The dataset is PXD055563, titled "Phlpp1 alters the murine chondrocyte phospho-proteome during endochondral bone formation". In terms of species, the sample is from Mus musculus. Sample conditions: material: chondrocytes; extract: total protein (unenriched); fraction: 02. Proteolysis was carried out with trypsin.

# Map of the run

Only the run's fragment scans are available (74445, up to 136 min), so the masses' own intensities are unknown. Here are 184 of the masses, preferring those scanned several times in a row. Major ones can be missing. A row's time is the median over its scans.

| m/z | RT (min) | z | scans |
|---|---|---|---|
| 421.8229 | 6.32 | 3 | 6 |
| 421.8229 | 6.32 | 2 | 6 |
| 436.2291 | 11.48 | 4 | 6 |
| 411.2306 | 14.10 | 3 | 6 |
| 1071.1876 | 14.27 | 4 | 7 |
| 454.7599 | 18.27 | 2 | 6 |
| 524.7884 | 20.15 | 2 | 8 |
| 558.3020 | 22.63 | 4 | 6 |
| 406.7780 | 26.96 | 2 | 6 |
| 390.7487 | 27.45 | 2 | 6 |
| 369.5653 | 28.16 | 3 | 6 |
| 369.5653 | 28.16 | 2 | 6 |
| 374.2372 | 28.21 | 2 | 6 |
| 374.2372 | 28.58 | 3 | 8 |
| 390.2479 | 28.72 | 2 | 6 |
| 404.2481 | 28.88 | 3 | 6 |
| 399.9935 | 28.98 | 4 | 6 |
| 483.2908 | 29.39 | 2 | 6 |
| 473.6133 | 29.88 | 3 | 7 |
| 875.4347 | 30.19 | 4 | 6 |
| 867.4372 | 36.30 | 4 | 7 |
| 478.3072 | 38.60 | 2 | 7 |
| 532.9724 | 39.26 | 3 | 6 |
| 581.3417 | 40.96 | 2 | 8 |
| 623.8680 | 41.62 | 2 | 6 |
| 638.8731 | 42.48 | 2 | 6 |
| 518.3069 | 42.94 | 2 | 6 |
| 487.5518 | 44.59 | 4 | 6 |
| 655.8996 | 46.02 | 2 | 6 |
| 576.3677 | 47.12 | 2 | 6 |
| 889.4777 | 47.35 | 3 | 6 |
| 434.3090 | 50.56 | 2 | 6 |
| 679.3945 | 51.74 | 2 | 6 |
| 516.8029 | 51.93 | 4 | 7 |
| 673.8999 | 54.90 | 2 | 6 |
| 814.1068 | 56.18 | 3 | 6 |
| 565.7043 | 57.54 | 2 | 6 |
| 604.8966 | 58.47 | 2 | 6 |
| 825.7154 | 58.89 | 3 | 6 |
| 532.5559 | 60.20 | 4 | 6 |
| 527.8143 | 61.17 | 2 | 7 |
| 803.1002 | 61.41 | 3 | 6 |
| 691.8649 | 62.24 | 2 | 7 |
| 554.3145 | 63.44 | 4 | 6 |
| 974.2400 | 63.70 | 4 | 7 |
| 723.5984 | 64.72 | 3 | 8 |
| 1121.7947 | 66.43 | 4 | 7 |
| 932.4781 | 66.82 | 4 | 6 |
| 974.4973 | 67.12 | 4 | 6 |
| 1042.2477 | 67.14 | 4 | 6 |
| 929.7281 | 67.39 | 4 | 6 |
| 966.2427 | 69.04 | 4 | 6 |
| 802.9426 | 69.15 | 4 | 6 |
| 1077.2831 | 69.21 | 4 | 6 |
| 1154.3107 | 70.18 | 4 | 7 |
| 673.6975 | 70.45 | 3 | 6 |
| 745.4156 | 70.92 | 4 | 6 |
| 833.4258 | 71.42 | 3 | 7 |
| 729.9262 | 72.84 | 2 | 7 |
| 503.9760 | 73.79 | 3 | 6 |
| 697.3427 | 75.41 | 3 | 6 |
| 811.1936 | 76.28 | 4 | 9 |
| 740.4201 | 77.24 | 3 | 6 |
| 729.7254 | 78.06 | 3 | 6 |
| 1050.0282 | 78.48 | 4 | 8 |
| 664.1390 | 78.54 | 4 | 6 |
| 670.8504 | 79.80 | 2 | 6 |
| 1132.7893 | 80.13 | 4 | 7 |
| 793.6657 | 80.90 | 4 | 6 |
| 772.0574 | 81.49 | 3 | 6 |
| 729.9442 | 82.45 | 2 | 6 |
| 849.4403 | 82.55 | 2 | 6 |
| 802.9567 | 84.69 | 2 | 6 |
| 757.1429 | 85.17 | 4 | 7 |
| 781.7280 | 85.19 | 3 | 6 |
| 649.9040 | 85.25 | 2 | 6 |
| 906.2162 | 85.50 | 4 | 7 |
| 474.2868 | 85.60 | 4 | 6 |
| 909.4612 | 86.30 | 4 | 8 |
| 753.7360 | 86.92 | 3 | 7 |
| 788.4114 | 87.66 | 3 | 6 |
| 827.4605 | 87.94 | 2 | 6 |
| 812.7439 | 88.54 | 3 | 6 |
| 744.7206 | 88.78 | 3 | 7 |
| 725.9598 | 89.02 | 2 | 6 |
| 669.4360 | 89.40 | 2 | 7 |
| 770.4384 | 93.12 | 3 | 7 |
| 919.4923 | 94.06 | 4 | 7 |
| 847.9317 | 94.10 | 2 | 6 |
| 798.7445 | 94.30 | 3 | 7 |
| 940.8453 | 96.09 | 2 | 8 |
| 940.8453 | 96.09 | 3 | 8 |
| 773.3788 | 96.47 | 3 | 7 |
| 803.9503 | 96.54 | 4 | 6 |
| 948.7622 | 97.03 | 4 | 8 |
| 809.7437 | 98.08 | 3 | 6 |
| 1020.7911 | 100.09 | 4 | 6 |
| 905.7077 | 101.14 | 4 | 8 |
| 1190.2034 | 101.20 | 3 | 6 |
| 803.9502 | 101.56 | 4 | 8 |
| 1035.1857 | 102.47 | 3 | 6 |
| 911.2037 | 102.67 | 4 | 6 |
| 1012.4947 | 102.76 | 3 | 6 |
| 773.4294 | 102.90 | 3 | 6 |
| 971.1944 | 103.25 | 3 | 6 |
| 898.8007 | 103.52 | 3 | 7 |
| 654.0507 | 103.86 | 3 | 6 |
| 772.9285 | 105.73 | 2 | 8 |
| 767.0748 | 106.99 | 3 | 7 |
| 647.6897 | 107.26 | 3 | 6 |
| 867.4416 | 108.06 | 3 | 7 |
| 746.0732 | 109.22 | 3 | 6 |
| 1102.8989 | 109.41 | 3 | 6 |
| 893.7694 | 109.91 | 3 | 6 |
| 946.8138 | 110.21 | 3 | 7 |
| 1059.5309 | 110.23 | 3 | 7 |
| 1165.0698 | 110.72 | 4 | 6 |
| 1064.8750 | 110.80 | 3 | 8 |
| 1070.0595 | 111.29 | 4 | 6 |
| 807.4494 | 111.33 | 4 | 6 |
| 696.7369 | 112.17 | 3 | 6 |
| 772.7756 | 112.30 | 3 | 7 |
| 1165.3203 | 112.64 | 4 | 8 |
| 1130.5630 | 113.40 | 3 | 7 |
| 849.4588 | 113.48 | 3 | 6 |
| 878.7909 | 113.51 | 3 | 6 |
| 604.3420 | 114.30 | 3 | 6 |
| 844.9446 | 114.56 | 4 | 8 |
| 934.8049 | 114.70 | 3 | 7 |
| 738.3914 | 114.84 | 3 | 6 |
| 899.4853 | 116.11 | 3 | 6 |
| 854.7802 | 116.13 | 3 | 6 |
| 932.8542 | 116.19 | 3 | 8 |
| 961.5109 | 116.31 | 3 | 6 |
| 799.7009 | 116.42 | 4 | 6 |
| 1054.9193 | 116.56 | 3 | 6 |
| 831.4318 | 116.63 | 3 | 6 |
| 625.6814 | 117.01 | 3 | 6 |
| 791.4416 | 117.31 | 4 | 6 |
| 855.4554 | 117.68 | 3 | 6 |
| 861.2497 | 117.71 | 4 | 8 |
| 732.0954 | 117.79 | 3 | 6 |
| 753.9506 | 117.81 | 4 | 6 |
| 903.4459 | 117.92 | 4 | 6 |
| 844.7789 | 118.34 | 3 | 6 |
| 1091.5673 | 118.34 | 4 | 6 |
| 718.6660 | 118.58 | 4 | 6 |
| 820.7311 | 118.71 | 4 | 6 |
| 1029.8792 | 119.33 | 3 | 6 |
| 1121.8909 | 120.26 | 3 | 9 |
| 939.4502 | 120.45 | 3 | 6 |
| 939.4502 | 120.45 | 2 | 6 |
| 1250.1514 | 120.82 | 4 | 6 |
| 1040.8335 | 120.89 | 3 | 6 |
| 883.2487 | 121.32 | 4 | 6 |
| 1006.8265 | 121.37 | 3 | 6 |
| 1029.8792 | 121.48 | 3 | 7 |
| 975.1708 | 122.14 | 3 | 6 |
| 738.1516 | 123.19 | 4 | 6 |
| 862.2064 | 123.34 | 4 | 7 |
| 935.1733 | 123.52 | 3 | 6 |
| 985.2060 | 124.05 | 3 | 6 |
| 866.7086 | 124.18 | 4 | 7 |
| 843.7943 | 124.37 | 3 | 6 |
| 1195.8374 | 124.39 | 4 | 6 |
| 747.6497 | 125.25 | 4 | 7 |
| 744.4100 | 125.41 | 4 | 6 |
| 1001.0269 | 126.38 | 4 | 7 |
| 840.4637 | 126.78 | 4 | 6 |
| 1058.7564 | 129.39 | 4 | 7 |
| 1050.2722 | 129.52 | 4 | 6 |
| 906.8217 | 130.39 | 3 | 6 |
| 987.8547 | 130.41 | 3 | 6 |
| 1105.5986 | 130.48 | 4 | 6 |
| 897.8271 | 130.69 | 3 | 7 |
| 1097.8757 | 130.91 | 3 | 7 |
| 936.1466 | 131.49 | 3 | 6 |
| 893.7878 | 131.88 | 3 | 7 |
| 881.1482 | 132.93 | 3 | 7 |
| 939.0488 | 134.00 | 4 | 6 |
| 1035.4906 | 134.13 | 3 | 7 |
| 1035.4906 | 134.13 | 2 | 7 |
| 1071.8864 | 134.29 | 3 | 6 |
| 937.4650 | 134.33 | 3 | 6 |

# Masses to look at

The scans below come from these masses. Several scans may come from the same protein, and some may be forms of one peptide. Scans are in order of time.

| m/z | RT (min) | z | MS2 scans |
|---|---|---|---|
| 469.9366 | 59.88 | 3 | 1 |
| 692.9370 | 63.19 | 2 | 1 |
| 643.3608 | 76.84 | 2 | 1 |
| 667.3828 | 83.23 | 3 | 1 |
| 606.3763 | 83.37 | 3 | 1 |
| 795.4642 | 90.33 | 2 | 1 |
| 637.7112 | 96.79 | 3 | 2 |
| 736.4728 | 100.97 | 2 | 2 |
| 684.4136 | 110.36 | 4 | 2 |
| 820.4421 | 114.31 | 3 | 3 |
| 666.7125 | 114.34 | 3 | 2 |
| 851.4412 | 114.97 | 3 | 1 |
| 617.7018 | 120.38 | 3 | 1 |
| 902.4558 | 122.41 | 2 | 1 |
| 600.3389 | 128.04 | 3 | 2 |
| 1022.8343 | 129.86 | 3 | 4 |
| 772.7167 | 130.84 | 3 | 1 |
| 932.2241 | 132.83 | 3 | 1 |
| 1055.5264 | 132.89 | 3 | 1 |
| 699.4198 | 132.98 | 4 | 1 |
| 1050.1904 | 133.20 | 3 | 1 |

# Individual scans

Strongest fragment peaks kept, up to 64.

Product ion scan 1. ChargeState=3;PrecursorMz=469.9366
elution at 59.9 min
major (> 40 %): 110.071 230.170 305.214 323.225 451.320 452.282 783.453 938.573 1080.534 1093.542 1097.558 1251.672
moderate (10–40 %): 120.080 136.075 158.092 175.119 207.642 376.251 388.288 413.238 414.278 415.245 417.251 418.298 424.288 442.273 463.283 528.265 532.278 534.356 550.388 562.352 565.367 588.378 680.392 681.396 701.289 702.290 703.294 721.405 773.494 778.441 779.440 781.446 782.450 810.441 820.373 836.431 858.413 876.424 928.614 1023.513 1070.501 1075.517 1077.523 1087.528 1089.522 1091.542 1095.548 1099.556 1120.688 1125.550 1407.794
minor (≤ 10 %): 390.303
Assigned peaks:
| m/z | ion |
|---|---|
| 451.320 | y_1 +K(+304.21) |
| 550.388 | y_2 +V |
| 418.298 | b_1 +(+304.21)-L |
| 721.405 | b_4 +TSD |
| 858.413 | b_5 +D(+21.98) |
| 390.303 | a_1 |
| 1407.794 | precursor |
| 305.214 | cleaved tag |
Best hit: (+304.21)-LTSDDVK(+304.21) and a sodium ion in place of a proton (+21.982 Da), position not fixed by the fragments
Estimated confidence: 40%
Source protein: Small ribosomal subunit protein uS15 (Rps13, P62301), if the peptide is right

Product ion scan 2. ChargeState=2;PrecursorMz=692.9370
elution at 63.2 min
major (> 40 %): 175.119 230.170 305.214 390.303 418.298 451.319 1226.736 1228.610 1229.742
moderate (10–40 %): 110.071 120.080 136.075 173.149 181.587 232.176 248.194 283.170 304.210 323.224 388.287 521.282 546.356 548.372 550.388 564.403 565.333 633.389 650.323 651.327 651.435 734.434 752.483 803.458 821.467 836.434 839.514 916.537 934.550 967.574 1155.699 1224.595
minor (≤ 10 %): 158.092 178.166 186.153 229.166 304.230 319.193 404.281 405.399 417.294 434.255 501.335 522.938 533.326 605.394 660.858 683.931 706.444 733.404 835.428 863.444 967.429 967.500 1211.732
Assigned peaks:
| m/z | ion |
|---|---|
| 451.319 | y_1 +K(+304.21) |
| 564.403 | y_2 +I |
| 651.435 | y_3 +S |
| 752.483 | y_4 +T |
| 839.514 | y_5 +S |
| 967.574 | y_6 +Q |
| 418.298 | b_1 +(+304.21)-L |
| 546.356 | b_2 +Q |
| 633.389 | b_3 +S |
| 734.434 | b_4 +T |
| 821.467 | b_5 +S |
| 934.550 | b_6 +I |
| 803.458 | b_5-18 |
| 916.537 | b_6-18 |
| 390.303 | a_1 |
| 605.394 | a_3 |
| 706.444 | a_4 |
| 683.931 | precursor-18^2+ |
| 305.214 | cleaved tag |
Best hit: (+304.21)-LQSTSIK(+304.21)
Estimated confidence: 75%
Competing matches: (+304.21)-LQSTSLK(+304.21), probability 20%
Mass alone cannot separate the I and L versions.
Source protein: Integrator complex subunit 7 (Ints7, Q7TQK1) (or a close relative)

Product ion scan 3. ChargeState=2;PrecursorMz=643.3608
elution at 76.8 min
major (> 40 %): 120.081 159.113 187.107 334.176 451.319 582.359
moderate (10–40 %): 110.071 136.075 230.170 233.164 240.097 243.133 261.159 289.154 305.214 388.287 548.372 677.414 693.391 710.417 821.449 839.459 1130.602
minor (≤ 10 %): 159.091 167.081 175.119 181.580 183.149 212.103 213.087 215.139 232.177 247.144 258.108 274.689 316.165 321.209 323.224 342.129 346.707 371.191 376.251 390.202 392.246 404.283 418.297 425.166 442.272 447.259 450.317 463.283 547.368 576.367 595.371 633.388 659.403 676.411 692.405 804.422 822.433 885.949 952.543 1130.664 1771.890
Assigned peaks:
| m/z | ion |
|---|---|
| 451.319 | y_1 +K(+304.21) |
| 582.359 | y_2 +M |
| 710.417 | y_3 +Q |
| 839.459 | y_4 +E |
| 952.543 | y_5 +L |
| 187.107 | b_2 +SV |
| 334.176 | b_3 +F |
| 447.259 | b_4 +L |
| 692.405 | y_3-18 |
| 693.391 | y_3-17 |
| 821.449 | y_4-18 |
| 822.433 | y_4-17 |
| 316.165 | b_3-18 |
| 159.113 | a_2 |
| 215.139 | int LE-28 |
| 233.164 | int FL-28 |
| 240.097 | int EQ-18 |
| 243.133 | int LE |
| 247.144 | int VF |
| 258.108 | int EQ |
| 261.159 | int FL |
| 371.191 | int LEQ |
| 390.202 | int FLE |
| 120.081 | immonium F |
| 305.214 | cleaved tag |
Best hit: SVFLEQMK(+304.21)
Estimated confidence: 99%
Source protein: eIF5-mimic protein 2 (Bzw1, Q9CQC6)

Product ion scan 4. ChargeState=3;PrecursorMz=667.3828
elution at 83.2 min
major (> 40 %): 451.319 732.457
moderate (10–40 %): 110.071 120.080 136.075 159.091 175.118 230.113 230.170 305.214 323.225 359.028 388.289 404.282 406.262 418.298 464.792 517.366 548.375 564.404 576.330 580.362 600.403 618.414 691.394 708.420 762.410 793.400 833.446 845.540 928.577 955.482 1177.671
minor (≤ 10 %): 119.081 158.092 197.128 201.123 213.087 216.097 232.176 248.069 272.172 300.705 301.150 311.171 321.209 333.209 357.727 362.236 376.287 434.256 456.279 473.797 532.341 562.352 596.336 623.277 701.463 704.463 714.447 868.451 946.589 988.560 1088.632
Assigned peaks:
| m/z | ion |
|---|---|
| 451.319 | y_1 +K(+304.21) |
| 580.362 | y_2 +E |
| 708.420 | y_3 +Q |
| 868.451 | y_4 +C(+57.02) |
| 955.482 | y_5 +S |
| 404.282 | b_1 +(+304.21)-V |
| 517.366 | b_2 +L |
| 618.414 | b_3 +T |
| 732.457 | b_4 +N |
| 845.540 | b_5 +I |
| 946.589 | b_6 +T |
| 562.352 | y_2-18 |
| 691.394 | y_3-17 |
| 600.403 | b_3-18 |
| 714.447 | b_4-18 |
| 928.577 | b_6-18 |
| 376.287 | a_1 |
| 704.463 | a_4 |
| 201.123 | int TV |
| 216.097 | int TN |
| 248.069 | int SC(+57.02) |
| 305.214 | cleaved tag |
Best hit: (+304.21)-VLTNITVSC(+57.02)QEK(+304.21)
Estimated confidence: 99%
Source protein: Integrator complex subunit 7 (Ints7, Q7TQK1)

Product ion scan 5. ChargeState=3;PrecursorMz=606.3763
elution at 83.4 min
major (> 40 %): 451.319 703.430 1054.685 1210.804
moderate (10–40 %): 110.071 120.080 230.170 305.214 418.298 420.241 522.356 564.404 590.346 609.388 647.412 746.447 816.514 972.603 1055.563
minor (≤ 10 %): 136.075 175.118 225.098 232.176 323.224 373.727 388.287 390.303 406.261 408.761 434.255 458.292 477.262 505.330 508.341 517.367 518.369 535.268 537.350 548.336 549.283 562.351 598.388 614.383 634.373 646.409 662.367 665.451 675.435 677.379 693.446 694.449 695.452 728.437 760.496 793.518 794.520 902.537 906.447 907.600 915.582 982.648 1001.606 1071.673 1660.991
Assigned peaks:
| m/z | ion |
|---|---|
| 451.319 | y_1 +K(+304.21) |
| 522.356 | y_2 +A |
| 609.388 | y_3 +S |
| 746.447 | y_4 +H |
| 373.727 | y_4^2+ |
| 902.537 | y_6 +GV |
| 1001.606 | y_7 +V |
| 420.241 | b_1 +(+304.21)-D |
| 477.262 | b_2 +G |
| 590.346 | b_3 +L |
| 703.430 | b_4 +L |
| 816.514 | b_5 +I |
| 915.582 | b_6 +V |
| 972.603 | b_7 +G |
| 1071.673 | b_8 +V |
| 505.330 | y_2-17 |
| 728.437 | y_4-18 |
| 562.351 | a_3 |
| 675.435 | a_4 |
| 110.071 | immonium H |
| 305.214 | cleaved tag |
Best hit: (+304.21)-DGLLIVGVHSAK(+304.21)
Estimated confidence: 99%
Source protein: NHL repeat-containing protein 2 (Nhlrc2, Q8BZW8)
Likely also present: (+304.21)-TAAENDFVTLK(+304.21) (3+), giving b_3 548.336, y_2 564.404, y_3 665.451, b_4 677.379, b_6 906.447

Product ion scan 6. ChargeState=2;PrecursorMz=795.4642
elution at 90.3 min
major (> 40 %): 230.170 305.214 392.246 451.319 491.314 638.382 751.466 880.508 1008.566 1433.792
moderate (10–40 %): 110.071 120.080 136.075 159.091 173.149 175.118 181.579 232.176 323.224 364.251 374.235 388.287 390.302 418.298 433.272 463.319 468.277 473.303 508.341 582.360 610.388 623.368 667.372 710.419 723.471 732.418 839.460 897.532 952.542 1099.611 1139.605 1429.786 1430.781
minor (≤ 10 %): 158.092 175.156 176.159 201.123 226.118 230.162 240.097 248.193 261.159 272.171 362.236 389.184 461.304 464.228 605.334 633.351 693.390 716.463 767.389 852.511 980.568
Against scan 3, the neutral mass is about 304.21 Da heavier. Recurring here: scan 3's y_1, y_2, y_3, y_4 and y_5. Shifted by that mass: scan 3's b_2 to 491.314, b_3 to 638.382, b_4 to 751.466.
Assigned peaks:
| m/z | ion |
|---|---|
| 451.319 | y_1 +K(+304.21) |
| 582.360 | y_2 +M |
| 710.419 | y_3 +Q |
| 839.460 | y_4 +E |
| 952.542 | y_5 +L |
| 1099.611 | y_6 +F |
| 392.246 | b_1 +(+304.21)-S |
| 491.314 | b_2 +V |
| 638.382 | b_3 +F |
| 751.466 | b_4 +L |
| 880.508 | b_5 +E |
| 1008.566 | b_6 +Q |
| 1139.605 | b_7 +M |
| 693.390 | y_3-17 |
| 473.303 | b_2-18 |
| 364.251 | a_1 |
| 463.319 | a_2 |
| 610.388 | a_3 |
| 723.471 | a_4 |
| 852.511 | a_5 |
| 980.568 | a_6 |
| 261.159 | int FL |
| 120.080 | immonium F |
| 305.214 | cleaved tag |
Best hit: (+304.21)-SVFLEQMK(+304.21)
Estimated confidence: 99%
Source protein: eIF5-mimic protein 2 (Bzw1, Q9CQC6)

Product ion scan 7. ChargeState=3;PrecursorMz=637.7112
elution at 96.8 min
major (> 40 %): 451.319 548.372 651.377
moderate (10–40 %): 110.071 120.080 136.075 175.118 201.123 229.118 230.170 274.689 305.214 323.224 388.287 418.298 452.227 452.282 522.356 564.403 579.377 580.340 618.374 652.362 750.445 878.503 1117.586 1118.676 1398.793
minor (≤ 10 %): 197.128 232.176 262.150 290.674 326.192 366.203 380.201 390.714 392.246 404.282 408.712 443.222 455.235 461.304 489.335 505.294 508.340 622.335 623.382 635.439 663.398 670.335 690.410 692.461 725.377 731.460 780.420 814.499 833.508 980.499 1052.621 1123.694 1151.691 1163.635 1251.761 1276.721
Assigned peaks:
| m/z | ion |
|---|---|
| 451.319 | y_1 +K(+304.21) |
| 548.372 | y_2 +P |
| 274.689 | y_2^2+ |
| 663.398 | y_3 +D |
| 833.508 | y_5 +GL |
| 452.282 | b_1 +(+304.21)-F |
| 580.340 | b_2 +Q |
| 651.377 | b_3 +A |
| 750.445 | b_4 +V |
| 878.503 | b_5 +Q |
| 623.382 | a_3 |
| 120.080 | immonium F |
| 305.214 | cleaved tag |
Best hit: (+304.21)-FQAVQISGLDPK(+304.21)
Estimated confidence: 99%
Source protein: Peptide deformylase, mitochondrial (Pdf, S4R2K0)

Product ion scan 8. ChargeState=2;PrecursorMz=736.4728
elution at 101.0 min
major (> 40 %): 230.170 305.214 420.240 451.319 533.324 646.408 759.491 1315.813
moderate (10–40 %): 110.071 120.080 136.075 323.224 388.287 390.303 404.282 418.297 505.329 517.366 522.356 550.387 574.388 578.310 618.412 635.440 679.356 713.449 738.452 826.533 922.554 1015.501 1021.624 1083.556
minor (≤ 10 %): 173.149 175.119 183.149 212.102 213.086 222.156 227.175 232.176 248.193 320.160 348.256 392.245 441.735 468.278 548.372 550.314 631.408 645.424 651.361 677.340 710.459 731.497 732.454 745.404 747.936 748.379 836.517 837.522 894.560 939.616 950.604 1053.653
Assigned peaks:
| m/z | ion |
|---|---|
| 451.319 | y_1 +K(+304.21) |
| 550.387 | y_2 +V |
| 713.449 | y_3 +Y |
| 826.533 | y_4 +L |
| 939.616 | y_5 +I |
| 420.240 | b_1 +(+304.21)-D |
| 533.324 | b_2 +I |
| 646.408 | b_3 +I |
| 759.491 | b_4 +L |
| 922.554 | b_5 +Y |
| 1021.624 | b_6 +V |
| 392.245 | a_1 |
| 505.329 | a_2 |
| 618.412 | a_3 |
| 731.497 | a_4 |
| 894.560 | a_5 |
| 227.175 | int II |
| 136.075 | immonium Y |
| 305.214 | cleaved tag |
Best hit: (+304.21)-DIILYVK(+304.21)
Estimated confidence: 99%
Source protein: eIF5-mimic protein 2 (Bzw1, Q9CQC6)

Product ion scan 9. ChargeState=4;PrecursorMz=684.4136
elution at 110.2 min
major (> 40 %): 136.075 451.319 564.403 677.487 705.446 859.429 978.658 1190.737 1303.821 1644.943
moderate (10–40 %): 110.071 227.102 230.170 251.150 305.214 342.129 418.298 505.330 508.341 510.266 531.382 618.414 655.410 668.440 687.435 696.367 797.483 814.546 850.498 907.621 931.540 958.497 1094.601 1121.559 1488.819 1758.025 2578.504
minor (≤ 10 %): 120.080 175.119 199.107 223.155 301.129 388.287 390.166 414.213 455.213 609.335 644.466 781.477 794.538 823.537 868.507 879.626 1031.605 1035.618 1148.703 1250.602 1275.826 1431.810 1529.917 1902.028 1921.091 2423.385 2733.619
Assigned peaks:
| m/z | ion |
|---|---|
| 451.319 | y_1 +K(+304.21) |
| 564.403 | y_2 +I |
| 677.487 | y_3 +L |
| 814.546 | y_4 +H |
| 1431.810 | y_9 |
| 794.538 | b_2 +(+304.21)-K(+304.21)G |
| 907.621 | b_3 +L |
| 978.658 | b_4 +A |
| 1190.737 | b_6 +PD |
| 1303.821 | b_7 +L |
| 1529.917 | b_9 +PE |
| 1644.943 | b_10 +D |
| 1758.025 | b_11 +L |
| 1921.091 | b_12 +Y |
| 879.626 | a_3 |
| 1275.826 | a_7 |
| 199.107 | int PE-28 |
| 223.155 | int HL-28 |
| 227.102 | int PE |
| 251.150 | int HL |
| 301.129 | int YH |
| 342.129 | int PED |
| 414.213 | int LYH |
| 455.213 | int DLPE |
| 110.071 | immonium H |
| 136.075 | immonium Y |
| 305.214 | cleaved tag |
Best hit: (+304.21)-K(+304.21)GLAPDLPEDLYHLIK(+304.21)
Estimated confidence: 99%
Source protein: Small ribosomal subunit protein uS15 (Rps13, P62301)

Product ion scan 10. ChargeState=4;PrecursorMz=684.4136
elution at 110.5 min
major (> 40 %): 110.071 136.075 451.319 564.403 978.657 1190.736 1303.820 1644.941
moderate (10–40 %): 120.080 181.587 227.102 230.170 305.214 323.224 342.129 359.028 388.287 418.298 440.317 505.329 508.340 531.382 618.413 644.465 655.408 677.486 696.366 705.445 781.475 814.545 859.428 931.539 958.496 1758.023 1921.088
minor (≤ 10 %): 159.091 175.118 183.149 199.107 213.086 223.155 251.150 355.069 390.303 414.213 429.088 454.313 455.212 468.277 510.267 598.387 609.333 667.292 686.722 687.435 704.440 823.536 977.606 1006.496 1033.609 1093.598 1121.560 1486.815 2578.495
Same precursor as scan 9 and at about the same time. Recurring here: scan 9's b_7, b_10, b_11, b_12, y_1, y_2, y_3 and y_4.
Assigned peaks:
| m/z | ion |
|---|---|
| 451.319 | y_1 +K(+304.21) |
| 564.403 | y_2 +I |
| 677.486 | y_3 +L |
| 814.545 | y_4 +H |
| 977.606 | y_5 +Y |
| 454.313 | b_3^2+ +(+304.21)-K(+304.21)GL |
| 978.657 | b_4 +A |
| 1190.736 | b_6 +PD |
| 1303.820 | b_7 +L |
| 1644.941 | b_10 +PED |
| 1758.023 | b_11 +L |
| 1921.088 | b_12 +Y |
| 686.722 | b_13^3+ +H |
| 199.107 | int PE-28 |
| 213.086 | int PD |
| 223.155 | int HL-28 |
| 227.102 | int PE |
| 251.150 | int HL |
| 342.129 | int PED |
| 414.213 | int LYH |
| 455.212 | int DLPE |
| 667.292 | int PDLPED |
| 110.071 | immonium H |
| 136.075 | immonium Y |
| 305.214 | cleaved tag |
Best hit: (+304.21)-K(+304.21)GLAPDLPEDLYHLIK(+304.21)
Estimated confidence: 99%
Source protein: Small ribosomal subunit protein uS15 (Rps13, P62301)

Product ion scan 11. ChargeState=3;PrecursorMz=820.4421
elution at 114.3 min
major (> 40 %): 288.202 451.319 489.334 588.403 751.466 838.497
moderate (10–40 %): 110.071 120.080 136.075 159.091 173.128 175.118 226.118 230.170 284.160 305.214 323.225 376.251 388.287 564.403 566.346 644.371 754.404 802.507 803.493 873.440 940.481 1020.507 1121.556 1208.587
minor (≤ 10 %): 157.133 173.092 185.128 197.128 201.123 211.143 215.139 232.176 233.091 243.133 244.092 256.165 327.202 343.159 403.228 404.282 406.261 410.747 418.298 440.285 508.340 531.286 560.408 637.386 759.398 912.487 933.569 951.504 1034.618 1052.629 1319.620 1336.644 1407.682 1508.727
Assigned peaks:
| m/z | ion |
|---|---|
| 175.118 | y_1 +R |
| 288.202 | y_2 +L |
| 403.228 | y_3 +D |
| 531.286 | y_4 +Q |
| 644.371 | y_5 +L |
| 759.398 | y_6 +D |
| 873.440 | y_7 +N |
| 1020.507 | y_8 +F |
| 1121.556 | y_9 +T |
| 1208.587 | y_10 +S |
| 1336.644 | y_11 +Q |
| 1407.682 | y_12 +A |
| 1508.727 | y_13 +T |
| 376.251 | b_1 +(+304.21)-A |
| 489.334 | b_2 +L |
| 588.403 | b_3 +V |
| 751.466 | b_4 +Y |
| 838.497 | b_5 +S |
| 1052.629 | b_7 +IT |
| 1319.620 | y_11-17 |
| 933.569 | b_6-18 |
| 1034.618 | b_7-18 |
| 560.408 | a_3 |
| 173.092 | int TA |
| 173.128 | int SI-28 |
| 197.128 | int IT-18 |
| 201.123 | int SI |
| 215.139 | int IT |
| 244.092 | int QD |
| 343.159 | int NDL |
| 120.080 | immonium F |
| 136.075 | immonium Y |
| 305.214 | cleaved tag |
Best hit: (+304.21)-ALVYSITAQSTFNDLQDLR
Estimated confidence: 99%
Source protein: Ras-related protein Rap-1A (Rap1a, P62835) (or a close relative)

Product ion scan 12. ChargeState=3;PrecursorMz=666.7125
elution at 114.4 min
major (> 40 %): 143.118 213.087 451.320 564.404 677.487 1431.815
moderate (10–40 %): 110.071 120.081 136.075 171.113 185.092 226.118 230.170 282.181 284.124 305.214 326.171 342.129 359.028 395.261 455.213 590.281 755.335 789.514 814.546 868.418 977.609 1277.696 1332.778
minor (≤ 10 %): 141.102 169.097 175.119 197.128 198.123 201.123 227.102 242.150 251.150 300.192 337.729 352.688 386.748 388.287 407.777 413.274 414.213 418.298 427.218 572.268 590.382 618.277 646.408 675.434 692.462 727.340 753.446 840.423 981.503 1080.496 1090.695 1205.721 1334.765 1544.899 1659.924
Compared with scan 9, the neutral mass is about 736.51 Da lighter. Shared peaks include that scan's y_1, y_2, y_3, y_4 and y_9. Moved by the same mass: that scan's b_3 to 171.113 (b_2 here), b_4 to 242.150 (b_3 here).
Assigned peaks:
| m/z | ion |
|---|---|
| 451.320 | y_1 +K(+304.21) |
| 564.404 | y_2 +I |
| 677.487 | y_3 +L |
| 814.546 | y_4 +H |
| 407.777 | y_4^2+ |
| 977.609 | y_5 +Y |
| 1090.695 | y_6 +L |
| 1205.721 | y_7 +D |
| 1334.765 | y_8 +E |
| 1431.815 | y_9 +P |
| 1544.899 | y_10 +L |
| 1659.924 | y_11 +D |
| 171.113 | b_2 +GL |
| 242.150 | b_3 +A |
| 143.118 | a_2 |
| 141.102 | int AP-28 |
| 169.097 | int AP |
| 185.092 | int PD-28 |
| 213.087 | int PD |
| 227.102 | int PE |
| 251.150 | int HL |
| 282.181 | int LAP |
| 284.124 | int APD |
| 326.171 | int PDL |
| 342.129 | int PED |
| 414.213 | int LYH |
| 455.213 | int DLPE |
| 618.277 | int PEDLY |
| 755.335 | int PEDLYH |
| 110.071 | immonium H |
| 136.075 | immonium Y |
| 305.214 | cleaved tag |
Best hit: GLAPDLPEDLYHLIK(+304.21)
Estimated confidence: 99%
Source protein: Small ribosomal subunit protein uS15 (Rps13, P62301)

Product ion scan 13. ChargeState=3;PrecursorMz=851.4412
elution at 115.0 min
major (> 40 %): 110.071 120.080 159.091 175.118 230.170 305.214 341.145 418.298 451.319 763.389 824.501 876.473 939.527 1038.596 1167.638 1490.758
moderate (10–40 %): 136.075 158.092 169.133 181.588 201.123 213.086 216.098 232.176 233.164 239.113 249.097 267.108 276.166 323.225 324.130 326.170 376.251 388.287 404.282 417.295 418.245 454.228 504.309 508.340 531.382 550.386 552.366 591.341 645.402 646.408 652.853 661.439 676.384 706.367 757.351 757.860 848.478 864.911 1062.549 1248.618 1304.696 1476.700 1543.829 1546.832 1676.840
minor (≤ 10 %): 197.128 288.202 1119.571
Assigned peaks:
| m/z | ion |
|---|---|
| 175.118 | y_1 +R |
| 288.202 | y_2 +L |
| 661.439 | y_5 +ILF |
| 824.501 | y_6 +Y |
| 939.527 | y_7 +D |
| 1038.596 | y_8 +V |
| 1167.638 | y_9 +E |
| 1304.696 | y_10 +H |
| 652.853 | y_10^2+ |
| 1490.758 | y_12 +GE |
| 1676.840 | y_13 +W |
| 376.251 | b_1 +(+304.21)-A |
| 504.309 | b_2 +Q |
| 591.341 | b_3 +S |
| 706.367 | b_4 +D |
| 763.389 | b_5 +G |
| 876.473 | b_6 +I |
| 1062.549 | b_7 +W |
| 1119.571 | b_8 +G |
| 1248.618 | b_9 +E |
| 757.860 | b_11^2+ +HE |
| 864.911 | b_13^2+ +VD |
| 158.092 | y_1-17 |
| 418.245 | y_3-17 |
| 848.478 | a_6 |
| 216.098 | int QS |
| 239.113 | int EH-28 |
| 249.097 | int EH-18 |
| 267.108 | int EH |
| 324.130 | int GEH |
| 110.071 | immonium H |
| 120.080 | immonium F |
| 136.075 | immonium Y |
| 159.091 | immonium W |
| 305.214 | cleaved tag |
Best hit: (+304.21)-AQSDGIWGEHEVDYILFLR
Estimated confidence: 99%
Source protein: Isopentenyl-diphosphate Delta-isomerase 1 (Idi1, P58044)

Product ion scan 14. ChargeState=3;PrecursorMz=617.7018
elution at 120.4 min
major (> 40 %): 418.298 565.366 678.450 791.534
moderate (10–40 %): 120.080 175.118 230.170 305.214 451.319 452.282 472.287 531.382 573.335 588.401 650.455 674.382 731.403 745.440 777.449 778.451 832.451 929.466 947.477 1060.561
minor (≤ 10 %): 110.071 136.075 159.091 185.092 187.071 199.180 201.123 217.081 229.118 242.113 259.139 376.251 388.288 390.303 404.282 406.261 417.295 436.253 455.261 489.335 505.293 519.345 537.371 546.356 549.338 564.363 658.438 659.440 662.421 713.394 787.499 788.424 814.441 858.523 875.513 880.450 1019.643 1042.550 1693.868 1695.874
Assigned peaks:
| m/z | ion |
|---|---|
| 175.118 | y_1 +R |
| 472.287 | y_4 +PVT |
| 573.335 | y_5 +T |
| 674.382 | y_6 +T |
| 731.403 | y_7 +G |
| 832.451 | y_8 +T |
| 947.477 | y_9 +D |
| 1060.561 | y_10 +L |
| 418.298 | b_1 +(+304.21)-L |
| 565.366 | b_2 +F |
| 678.450 | b_3 +I |
| 791.534 | b_4 +L |
| 1019.643 | b_6 +LD |
| 259.139 | y_2-17 |
| 455.261 | y_4-17 |
| 713.394 | y_7-18 |
| 814.441 | y_8-18 |
| 929.466 | y_9-18 |
| 1042.550 | y_10-18 |
| 390.303 | a_1 |
| 537.371 | a_2 |
| 650.455 | a_3 |
| 201.123 | int VT |
| 217.081 | int DT |
| 229.118 | int LD |
| 120.080 | immonium F |
| 305.214 | cleaved tag |
Best hit: (+304.21)-LFILLDTGTTPVTR
Estimated confidence: 99%
Source protein: B-TFIID TATA-box binding protein associated factor 1 (Btaf1, E9QAE3)

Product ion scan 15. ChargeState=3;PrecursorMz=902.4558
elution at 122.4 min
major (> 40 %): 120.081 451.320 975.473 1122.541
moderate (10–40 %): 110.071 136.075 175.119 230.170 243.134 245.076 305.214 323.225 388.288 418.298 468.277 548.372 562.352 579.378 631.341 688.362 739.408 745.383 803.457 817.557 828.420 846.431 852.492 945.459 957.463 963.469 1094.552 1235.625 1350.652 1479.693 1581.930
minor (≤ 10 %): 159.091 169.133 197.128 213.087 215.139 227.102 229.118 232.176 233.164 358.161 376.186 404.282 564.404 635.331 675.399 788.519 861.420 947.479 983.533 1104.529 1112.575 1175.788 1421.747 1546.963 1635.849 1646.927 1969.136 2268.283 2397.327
Assigned peaks:
| m/z | ion |
|---|---|
| 451.320 | y_1 +K(+304.21) |
| 579.378 | y_2 +Q |
| 739.408 | y_3 +C(+57.02) |
| 852.492 | y_4 +L |
| 983.533 | y_5 +M |
| 1112.575 | y_6 +E |
| 468.277 | b_1 +(+304.21)-Y |
| 631.341 | b_2 +Y |
| 688.362 | b_3 +G |
| 745.383 | b_4 +G |
| 846.431 | b_5 +T |
| 975.473 | b_6 +E |
| 1122.541 | b_7 +F |
| 1235.625 | b_8 +I |
| 1350.652 | b_9 +D |
| 1479.693 | b_10 +E |
| 562.352 | y_2-17 |
| 828.420 | b_5-18 |
| 957.463 | b_6-18 |
| 1104.529 | b_7-18 |
| 947.479 | a_6 |
| 1094.552 | a_7 |
| 215.139 | int EL-28 |
| 229.118 | int ID |
| 243.134 | int EL |
| 245.076 | int DE |
| 358.161 | int IDE |
| 376.186 | int FID |
| 120.081 | immonium F |
| 136.075 | immonium Y |
| 305.214 | cleaved tag |
Best hit: (+304.21)-YYGGTEFIDELEMLC(+57.02)QK(+304.21) via the M+1 peak
Estimated confidence: 99%
Source protein: Serine hydroxymethyltransferase, cytosolic (Shmt1, P50431)

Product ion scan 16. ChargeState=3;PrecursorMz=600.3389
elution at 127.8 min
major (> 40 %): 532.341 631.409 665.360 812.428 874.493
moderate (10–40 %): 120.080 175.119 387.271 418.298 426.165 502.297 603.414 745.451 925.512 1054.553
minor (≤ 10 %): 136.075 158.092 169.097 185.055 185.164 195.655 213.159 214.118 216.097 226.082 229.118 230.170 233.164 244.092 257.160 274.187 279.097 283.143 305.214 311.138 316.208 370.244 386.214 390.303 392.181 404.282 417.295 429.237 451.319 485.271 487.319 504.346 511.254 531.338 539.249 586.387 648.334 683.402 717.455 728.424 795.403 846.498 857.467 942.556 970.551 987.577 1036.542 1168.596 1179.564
Assigned peaks:
| m/z | ion |
|---|---|
| 175.119 | y_1 +R |
| 274.187 | y_2 +V |
| 387.271 | y_3 +L |
| 502.297 | y_4 +D |
| 665.360 | y_5 +Y |
| 812.428 | y_6 +F |
| 925.512 | y_7 +I |
| 1054.553 | y_8 +E |
| 1168.596 | y_9 +N |
| 418.298 | b_1 +(+304.21)-I |
| 532.341 | b_2 +N |
| 631.409 | b_3 +V |
| 745.451 | b_4 +N |
| 874.493 | b_5 +E |
| 987.577 | b_6 +I |
| 158.092 | y_1-17 |
| 257.160 | y_2-17 |
| 370.244 | y_3-17 |
| 485.271 | y_4-17 |
| 648.334 | y_5-17 |
| 795.403 | y_6-17 |
| 1036.542 | y_8-18 |
| 728.424 | b_4-17 |
| 857.467 | b_5-17 |
| 970.551 | b_6-17 |
| 390.303 | a_1 |
| 504.346 | a_2 |
| 603.414 | a_3 |
| 717.455 | a_4 |
| 846.498 | a_5 |
| 185.164 | int LV-28 |
| 213.159 | int LV |
| 214.118 | int NV |
| 216.097 | int NE-28 |
| 226.082 | int NE-18 |
| 229.118 | int DL |
| 244.092 | int NE |
| 279.097 | int YD |
| 283.143 | int FY-28 |
| 311.138 | int FY |
| 392.181 | int YDL |
| 426.165 | int FYD |
| 539.249 | int IFYD |
| 120.080 | immonium F |
| 136.075 | immonium Y |
| 305.214 | cleaved tag |
Best hit: (+304.21)-INVNEIFYDLVR
Estimated confidence: 99%
Source protein: Ras-related protein Rap-1A (Rap1a, P62835) (or a close relative)

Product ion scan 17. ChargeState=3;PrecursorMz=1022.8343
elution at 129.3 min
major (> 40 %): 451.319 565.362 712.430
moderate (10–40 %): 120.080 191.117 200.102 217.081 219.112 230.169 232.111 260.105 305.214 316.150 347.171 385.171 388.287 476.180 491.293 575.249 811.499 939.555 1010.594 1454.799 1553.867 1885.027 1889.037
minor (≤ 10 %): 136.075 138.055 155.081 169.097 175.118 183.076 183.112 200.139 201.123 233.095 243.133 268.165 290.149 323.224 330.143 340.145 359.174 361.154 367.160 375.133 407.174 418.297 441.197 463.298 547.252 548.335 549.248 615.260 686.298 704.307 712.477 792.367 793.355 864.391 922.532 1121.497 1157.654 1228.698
Assigned peaks:
| m/z | ion |
|---|---|
| 451.319 | y_1 +K(+304.21) |
| 565.362 | y_2 +N |
| 712.430 | y_3 +F |
| 811.499 | y_4 +V |
| 939.555 | y_5 +Q |
| 1010.594 | y_6 +A |
| 1157.654 | y_7 +F |
| 1228.698 | y_8 +A |
| 217.081 | b_2 +TD |
| 316.150 | b_3 +V |
| 476.180 | b_4 +C(+57.02) |
| 575.249 | b_5 +V |
| 793.355 | b_7 +FA |
| 864.391 | b_8 +A |
| 1121.497 | b_10 +QE |
| 548.335 | y_2-17 |
| 922.532 | y_5-17 |
| 704.307 | b_6-18 |
| 547.252 | a_5 |
| 191.117 | int FA-28 |
| 200.102 | int AQ |
| 219.112 | int FA |
| 232.111 | int VC(+57.02)-28 |
| 233.095 | int TM |
| 243.133 | int LE |
| 260.105 | int VC(+57.02) |
| 290.149 | int FAA |
| 347.171 | int QAF |
| 359.174 | int VC(+57.02)V |
| 361.154 | int TMQ |
| 375.133 | int DVC(+57.02) |
| 407.174 | int C(+57.02)VF |
| 120.080 | immonium F |
| 305.214 | cleaved tag |
Best hit: TDVC(+57.02)VFAAQEDLETMQAFAQVFNK(+304.21)
Estimated confidence: 99%
Source protein: eIF5-mimic protein 2 (Bzw1, Q9CQC6)

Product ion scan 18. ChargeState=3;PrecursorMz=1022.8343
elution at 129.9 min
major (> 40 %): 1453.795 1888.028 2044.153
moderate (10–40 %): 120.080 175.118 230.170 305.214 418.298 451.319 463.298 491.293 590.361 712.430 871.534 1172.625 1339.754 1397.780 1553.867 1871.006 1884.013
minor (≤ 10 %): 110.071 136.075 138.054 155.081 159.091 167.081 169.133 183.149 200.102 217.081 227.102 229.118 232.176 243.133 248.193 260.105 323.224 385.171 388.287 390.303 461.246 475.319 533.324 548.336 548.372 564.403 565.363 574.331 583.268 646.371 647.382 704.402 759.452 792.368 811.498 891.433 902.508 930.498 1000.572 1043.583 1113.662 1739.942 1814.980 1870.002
Same precursor as scan 17. Shared peaks include scan 17's b_2, y_1, y_2, y_3 and y_4.
Assigned peaks:
| m/z | ion |
|---|---|
| 451.319 | y_1 +K(+304.21) |
| 565.363 | y_2 +N |
| 712.430 | y_3 +F |
| 811.498 | y_4 +V |
| 217.081 | b_2 +TD |
| 548.336 | y_2-17 |
| 120.080 | immonium F |
| 305.214 | cleaved tag |
Best hit: TDVC(+57.02)VFAAQEDLETMQAFAQVFNK(+304.21)
Estimated confidence: 60%
Source protein: eIF5-mimic protein 2 (Bzw1, Q9CQC6), if the peptide is right

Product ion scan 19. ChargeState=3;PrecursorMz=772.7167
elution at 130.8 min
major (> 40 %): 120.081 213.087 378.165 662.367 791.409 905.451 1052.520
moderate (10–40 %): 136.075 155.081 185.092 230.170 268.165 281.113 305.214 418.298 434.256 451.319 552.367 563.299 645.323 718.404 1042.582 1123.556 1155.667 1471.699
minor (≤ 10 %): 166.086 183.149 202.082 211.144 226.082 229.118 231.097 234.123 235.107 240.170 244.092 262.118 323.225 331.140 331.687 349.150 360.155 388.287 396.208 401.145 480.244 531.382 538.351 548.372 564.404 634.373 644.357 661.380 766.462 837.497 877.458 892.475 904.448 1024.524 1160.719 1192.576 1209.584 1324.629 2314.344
Assigned peaks:
| m/z | ion |
|---|---|
| 166.086 | y_1 +F |
| 281.113 | y_2 +D |
| 378.165 | y_3 +P |
| 645.323 | y_6 +PGL |
| 434.256 | b_1 +(+304.21)-E |
| 563.299 | b_2 +E |
| 662.367 | b_3 +V |
| 791.409 | b_4 +E |
| 905.451 | b_5 +N |
| 1052.520 | b_6 +F |
| 1123.556 | b_7 +A |
| 1324.629 | b_9 +SN |
| 1471.699 | b_10 +F |
| 360.155 | y_3-18 |
| 644.357 | b_3-18 |
| 1192.576 | b_8-18 |
| 634.373 | a_3 |
| 877.458 | a_5 |
| 1024.524 | a_6 |
| 155.081 | int PG |
| 183.149 | int LP-28 |
| 185.092 | int PD-28 |
| 202.082 | int SN |
| 211.144 | int LP |
| 213.087 | int PD |
| 226.082 | int EN-18 |
| 229.118 | int EV |
| 234.123 | int NF-28 |
| 235.107 | int FS |
| 244.092 | int EN |
| 262.118 | int NF |
| 268.165 | int LPG |
| 331.140 | int SNF-18 |
| 349.150 | int SNF |
| 480.244 | int PGLPD |
| 120.081 | immonium F |
| 305.214 | cleaved tag |
Best hit: (+304.21)-EEVENFASNFSLPGLPDF
Estimated confidence: 99%
Source protein: Serine hydroxymethyltransferase, cytosolic (Shmt1, P50431)

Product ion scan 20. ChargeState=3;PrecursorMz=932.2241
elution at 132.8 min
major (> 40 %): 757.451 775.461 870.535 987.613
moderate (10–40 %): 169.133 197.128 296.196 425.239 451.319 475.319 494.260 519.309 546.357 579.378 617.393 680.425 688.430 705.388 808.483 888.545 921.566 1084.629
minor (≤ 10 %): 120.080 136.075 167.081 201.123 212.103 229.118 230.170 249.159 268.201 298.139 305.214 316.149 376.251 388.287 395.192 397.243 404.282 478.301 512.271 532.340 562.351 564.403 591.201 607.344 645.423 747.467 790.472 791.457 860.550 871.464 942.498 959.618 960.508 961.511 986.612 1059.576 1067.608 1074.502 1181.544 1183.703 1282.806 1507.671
Assigned peaks:
| m/z | ion |
|---|---|
| 451.319 | y_1 +K(+304.21) |
| 579.378 | y_2 +Q |
| 680.425 | y_3 +T |
| 808.483 | y_4 +Q |
| 921.566 | y_5 +L |
| 1084.629 | y_6 +Y |
| 1183.703 | y_7 +V |
| 376.251 | b_1 +(+304.21)-A |
| 475.319 | b_2 +V |
| 546.357 | b_3 +A |
| 617.393 | b_4 +A |
| 688.430 | b_5 +A |
| 775.461 | b_6 +S |
| 888.545 | b_7 +L |
| 987.613 | b_8 +V |
| 1282.806 | b_11 +PVV |
| 562.351 | y_2-17 |
| 790.472 | y_4-18 |
| 791.457 | y_4-17 |
| 1067.608 | y_6-17 |
| 757.451 | b_6-18 |
| 870.535 | b_7-18 |
| 747.467 | a_6 |
| 860.550 | a_7 |
| 959.618 | a_8 |
| 169.133 | int VP-28 |
| 197.128 | int VP |
| 201.123 | int SL |
| 229.118 | int VE |
| 296.196 | int VPV |
| 298.139 | int VES-18 |
| 316.149 | int VES |
| 397.243 | int SLVP |
| 425.239 | int PVVE |
| 512.271 | int PVVES |
| 136.075 | immonium Y |
| 305.214 | cleaved tag |
Best hit: (+304.21)-AVAAASLVPVVESLVYLQTQK(+304.21)
Estimated confidence: 99%
Source protein: B-TFIID TATA-box binding protein associated factor 1 (Btaf1, E9QAE3)

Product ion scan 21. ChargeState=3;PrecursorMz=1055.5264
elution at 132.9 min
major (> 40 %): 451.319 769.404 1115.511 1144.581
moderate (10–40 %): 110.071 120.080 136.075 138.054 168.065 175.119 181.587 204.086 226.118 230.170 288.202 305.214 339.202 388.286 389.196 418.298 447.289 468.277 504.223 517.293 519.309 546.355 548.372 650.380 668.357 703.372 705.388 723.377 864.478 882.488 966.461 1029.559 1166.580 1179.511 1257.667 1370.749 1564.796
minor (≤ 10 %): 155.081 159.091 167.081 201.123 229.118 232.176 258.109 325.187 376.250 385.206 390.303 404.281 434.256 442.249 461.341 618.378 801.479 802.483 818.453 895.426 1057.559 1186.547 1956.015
Assigned peaks:
| m/z | ion |
|---|---|
| 175.119 | y_1 +R |
| 1179.511 | y_11 |
| 468.277 | b_1 +(+304.21)-Y |
| 668.357 | b_3 +AE |
| 769.404 | b_4 +T |
| 882.488 | b_5 +L |
| 1029.559 | b_6 +F |
| 1144.581 | b_7 +D |
| 1257.667 | b_8 +I |
| 1370.749 | b_9 +L |
| 389.196 | y_3-64 |
| 504.223 | y_4-64 |
| 1115.511 | y_11-64 |
| 1186.547 | y_12-64 |
| 864.478 | b_5-18 |
| 226.118 | int APG |
| 339.202 | int LAPG |
| 120.080 | immonium F |
| 136.075 | immonium Y |
| 305.214 | cleaved tag |
Best hit: (+304.21)-YAETLFDILVAGGM(+15.99)LAPGGTLADDM(+15.99)MR
Estimated confidence: 50%
Competing matches: (+304.21)-YAETLFDILVAGGM(+15.99)LAPGGTLADDMM(+15.99)R, probability 35%
The doubt is over which residue is modified.
Source protein: eIF5-mimic protein 2 (Bzw1, Q9CQC6)

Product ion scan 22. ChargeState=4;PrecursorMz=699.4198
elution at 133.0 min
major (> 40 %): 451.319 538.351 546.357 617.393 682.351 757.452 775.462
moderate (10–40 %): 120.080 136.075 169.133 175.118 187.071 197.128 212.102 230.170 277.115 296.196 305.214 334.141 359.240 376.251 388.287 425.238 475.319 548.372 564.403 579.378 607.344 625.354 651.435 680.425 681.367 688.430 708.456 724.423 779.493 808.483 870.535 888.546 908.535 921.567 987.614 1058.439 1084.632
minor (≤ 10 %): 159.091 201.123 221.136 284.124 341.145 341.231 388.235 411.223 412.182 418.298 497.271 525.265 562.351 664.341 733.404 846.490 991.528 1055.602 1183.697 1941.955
The same neutral mass as scan 20, in a different charge state and at about the same time. Recurring here: that scan's b_8, y_1, y_2, y_3, y_4, y_5, y_6 and y_7.
Assigned peaks:
| m/z | ion |
|---|---|
| 451.319 | y_1 +K(+304.21) |
| 579.378 | y_2 +Q |
| 680.425 | y_3 +T |
| 808.483 | y_4 +Q |
| 921.567 | y_5 +L |
| 1084.632 | y_6 +Y |
| 1183.697 | y_7 +V |
| 376.251 | b_1 +(+304.21)-A |
| 475.319 | b_2 +V |
| 546.357 | b_3 +A |
| 617.393 | b_4 +A |
| 688.430 | b_5 +A |
| 775.462 | b_6 +S |
| 888.546 | b_7 +L |
| 987.614 | b_8 +V |
| 562.351 | y_2-17 |
| 757.452 | b_6-18 |
| 870.535 | b_7-18 |
| 169.133 | int VP-28 |
| 197.128 | int VP |
| 201.123 | int SL |
| 296.196 | int VPV |
| 425.238 | int PVVE |
| 625.354 | int PVVESL |
| 136.075 | immonium Y |
| 305.214 | cleaved tag |
Best hit: (+304.21)-AVAAASLVPVVESLVYLQTQK(+304.21)
Estimated confidence: 99%
Source protein: B-TFIID TATA-box binding protein associated factor 1 (Btaf1, E9QAE3)

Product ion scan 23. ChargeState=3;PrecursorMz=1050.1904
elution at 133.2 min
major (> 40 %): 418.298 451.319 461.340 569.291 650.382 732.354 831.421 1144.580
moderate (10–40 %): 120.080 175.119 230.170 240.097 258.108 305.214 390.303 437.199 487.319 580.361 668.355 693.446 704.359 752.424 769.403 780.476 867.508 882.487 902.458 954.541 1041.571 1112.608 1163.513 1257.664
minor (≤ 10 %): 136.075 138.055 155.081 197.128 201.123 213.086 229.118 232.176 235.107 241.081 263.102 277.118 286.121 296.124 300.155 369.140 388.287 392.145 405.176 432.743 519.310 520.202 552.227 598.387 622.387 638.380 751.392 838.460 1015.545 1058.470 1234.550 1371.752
Assigned peaks:
| m/z | ion |
|---|---|
| 175.119 | y_1 +R |
| 437.199 | y_3 +MM |
| 552.227 | y_4 +D |
| 1163.513 | y_11 |
| 1234.550 | y_12 +A |
| 668.355 | b_3 +(+304.21)-YAE |
| 769.403 | b_4 +T |
| 882.487 | b_5 +L |
| 1144.580 | b_7 +FD |
| 1257.664 | b_8 +I |
| 751.392 | b_4-18 |
| 120.080 | immonium F |
| 136.075 | immonium Y |
| 305.214 | cleaved tag |
Best hit: (+304.21)-YAETLFDILVAGGM(+15.99)LAPGGTLADDMMR
Estimated confidence: 90%
Source protein: eIF5-mimic protein 2 (Bzw1, Q9CQC6)

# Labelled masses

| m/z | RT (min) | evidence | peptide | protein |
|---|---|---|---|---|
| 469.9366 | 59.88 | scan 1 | (+304.21)-LTSDDVK(+304.21) plus a sodium ion in place of a proton (+21.982 Da), site not determined (only a guess) | Rps13, if the peptide is right |
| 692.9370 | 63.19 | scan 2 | (+304.21)-LQSTSIK(+304.21) (I or L uncertain) | Ints7 (or a close relative) |
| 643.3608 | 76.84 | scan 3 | SVFLEQMK(+304.21) | Bzw1 |
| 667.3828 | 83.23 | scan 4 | (+304.21)-VLTNITVSC(+57.02)QEK(+304.21) | Ints7 |
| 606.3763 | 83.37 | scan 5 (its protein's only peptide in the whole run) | (+304.21)-DGLLIVGVHSAK(+304.21) | Nhlrc2 (rests on one peptide) |
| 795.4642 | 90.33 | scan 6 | (+304.21)-SVFLEQMK(+304.21) | Bzw1 |
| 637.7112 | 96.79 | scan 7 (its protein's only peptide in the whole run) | (+304.21)-FQAVQISGLDPK(+304.21) | Pdf (rests on one peptide) |
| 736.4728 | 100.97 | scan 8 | (+304.21)-DIILYVK(+304.21) | Bzw1 |
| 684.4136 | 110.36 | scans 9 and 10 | (+304.21)-K(+304.21)GLAPDLPEDLYHLIK(+304.21) | Rps13 |
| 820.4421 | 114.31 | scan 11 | (+304.21)-ALVYSITAQSTFNDLQDLR | Rap1a (or a close relative) |
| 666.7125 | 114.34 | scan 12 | GLAPDLPEDLYHLIK(+304.21) | Rps13 |
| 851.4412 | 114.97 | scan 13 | (+304.21)-AQSDGIWGEHEVDYILFLR | Idi1 |
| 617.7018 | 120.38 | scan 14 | (+304.21)-LFILLDTGTTPVTR | Btaf1 |
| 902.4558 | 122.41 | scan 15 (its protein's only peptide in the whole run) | (+304.21)-YYGGTEFIDELEMLC(+57.02)QK(+304.21) via the M+1 peak | Shmt1 (rests on one peptide) |
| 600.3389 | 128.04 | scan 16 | (+304.21)-INVNEIFYDLVR | Rap1a (or a close relative) |
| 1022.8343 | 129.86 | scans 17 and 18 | TDVC(+57.02)VFAAQEDLETMQAFAQVFNK(+304.21) | Bzw1 |
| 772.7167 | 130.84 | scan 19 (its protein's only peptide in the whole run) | (+304.21)-EEVENFASNFSLPGLPDF | Shmt1 (rests on one peptide) |
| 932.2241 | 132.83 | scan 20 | (+304.21)-AVAAASLVPVVESLVYLQTQK(+304.21) | Btaf1 |
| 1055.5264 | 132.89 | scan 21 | (+304.21)-YAETLFDILVAGGM(+15.99)LAPGGTLADDM(+15.99)MR (site uncertain) | Bzw1 |
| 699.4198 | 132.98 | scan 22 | (+304.21)-AVAAASLVPVVESLVYLQTQK(+304.21) | Btaf1 |
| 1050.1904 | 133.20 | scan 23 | (+304.21)-YAETLFDILVAGGM(+15.99)LAPGGTLADDMMR | Bzw1 |

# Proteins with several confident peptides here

- Scans 2 and 4: 2 peptides of Integrator complex subunit 7 (Ints7, Q7TQK1). These scans cover residues 366-377 and 799-805 of its 966 residues. 1 of the peptides could also come from a close relative.
- Scans 3, 6, 8, 17, 21 and 23: 4 peptides of eIF5-mimic protein 2 (Bzw1, Q9CQC6). These scans cover residues 66-116, 273-279 and 391-398 of its 419 residues. Scan 18 may belong here too.
- Scans 9, 10 and 12: 2 peptides of Small ribosomal subunit protein uS15 (Rps13, P62301). These scans cover residues 78-93 of its 151 residues. Scan 1 may belong here too.
- Scans 11 and 16: 2 peptides of Ras-related protein Rap-1A (Rap1a, P62835). These scans cover residues 79-97 and 152-163 of its 184 residues. Each could also come from a close relative.
- Scans 14, 20 and 22: 2 peptides of B-TFIID TATA-box binding protein associated factor 1 (Btaf1, E9QAE3). These scans cover residues 9-22 and 447-467 of its 1848 residues.
- Scans 15 and 19: 2 peptides of Serine hydroxymethyltransferase, cytosolic (Shmt1, P50431). These scans cover residues 76-92 and 461-478 of its 478 residues.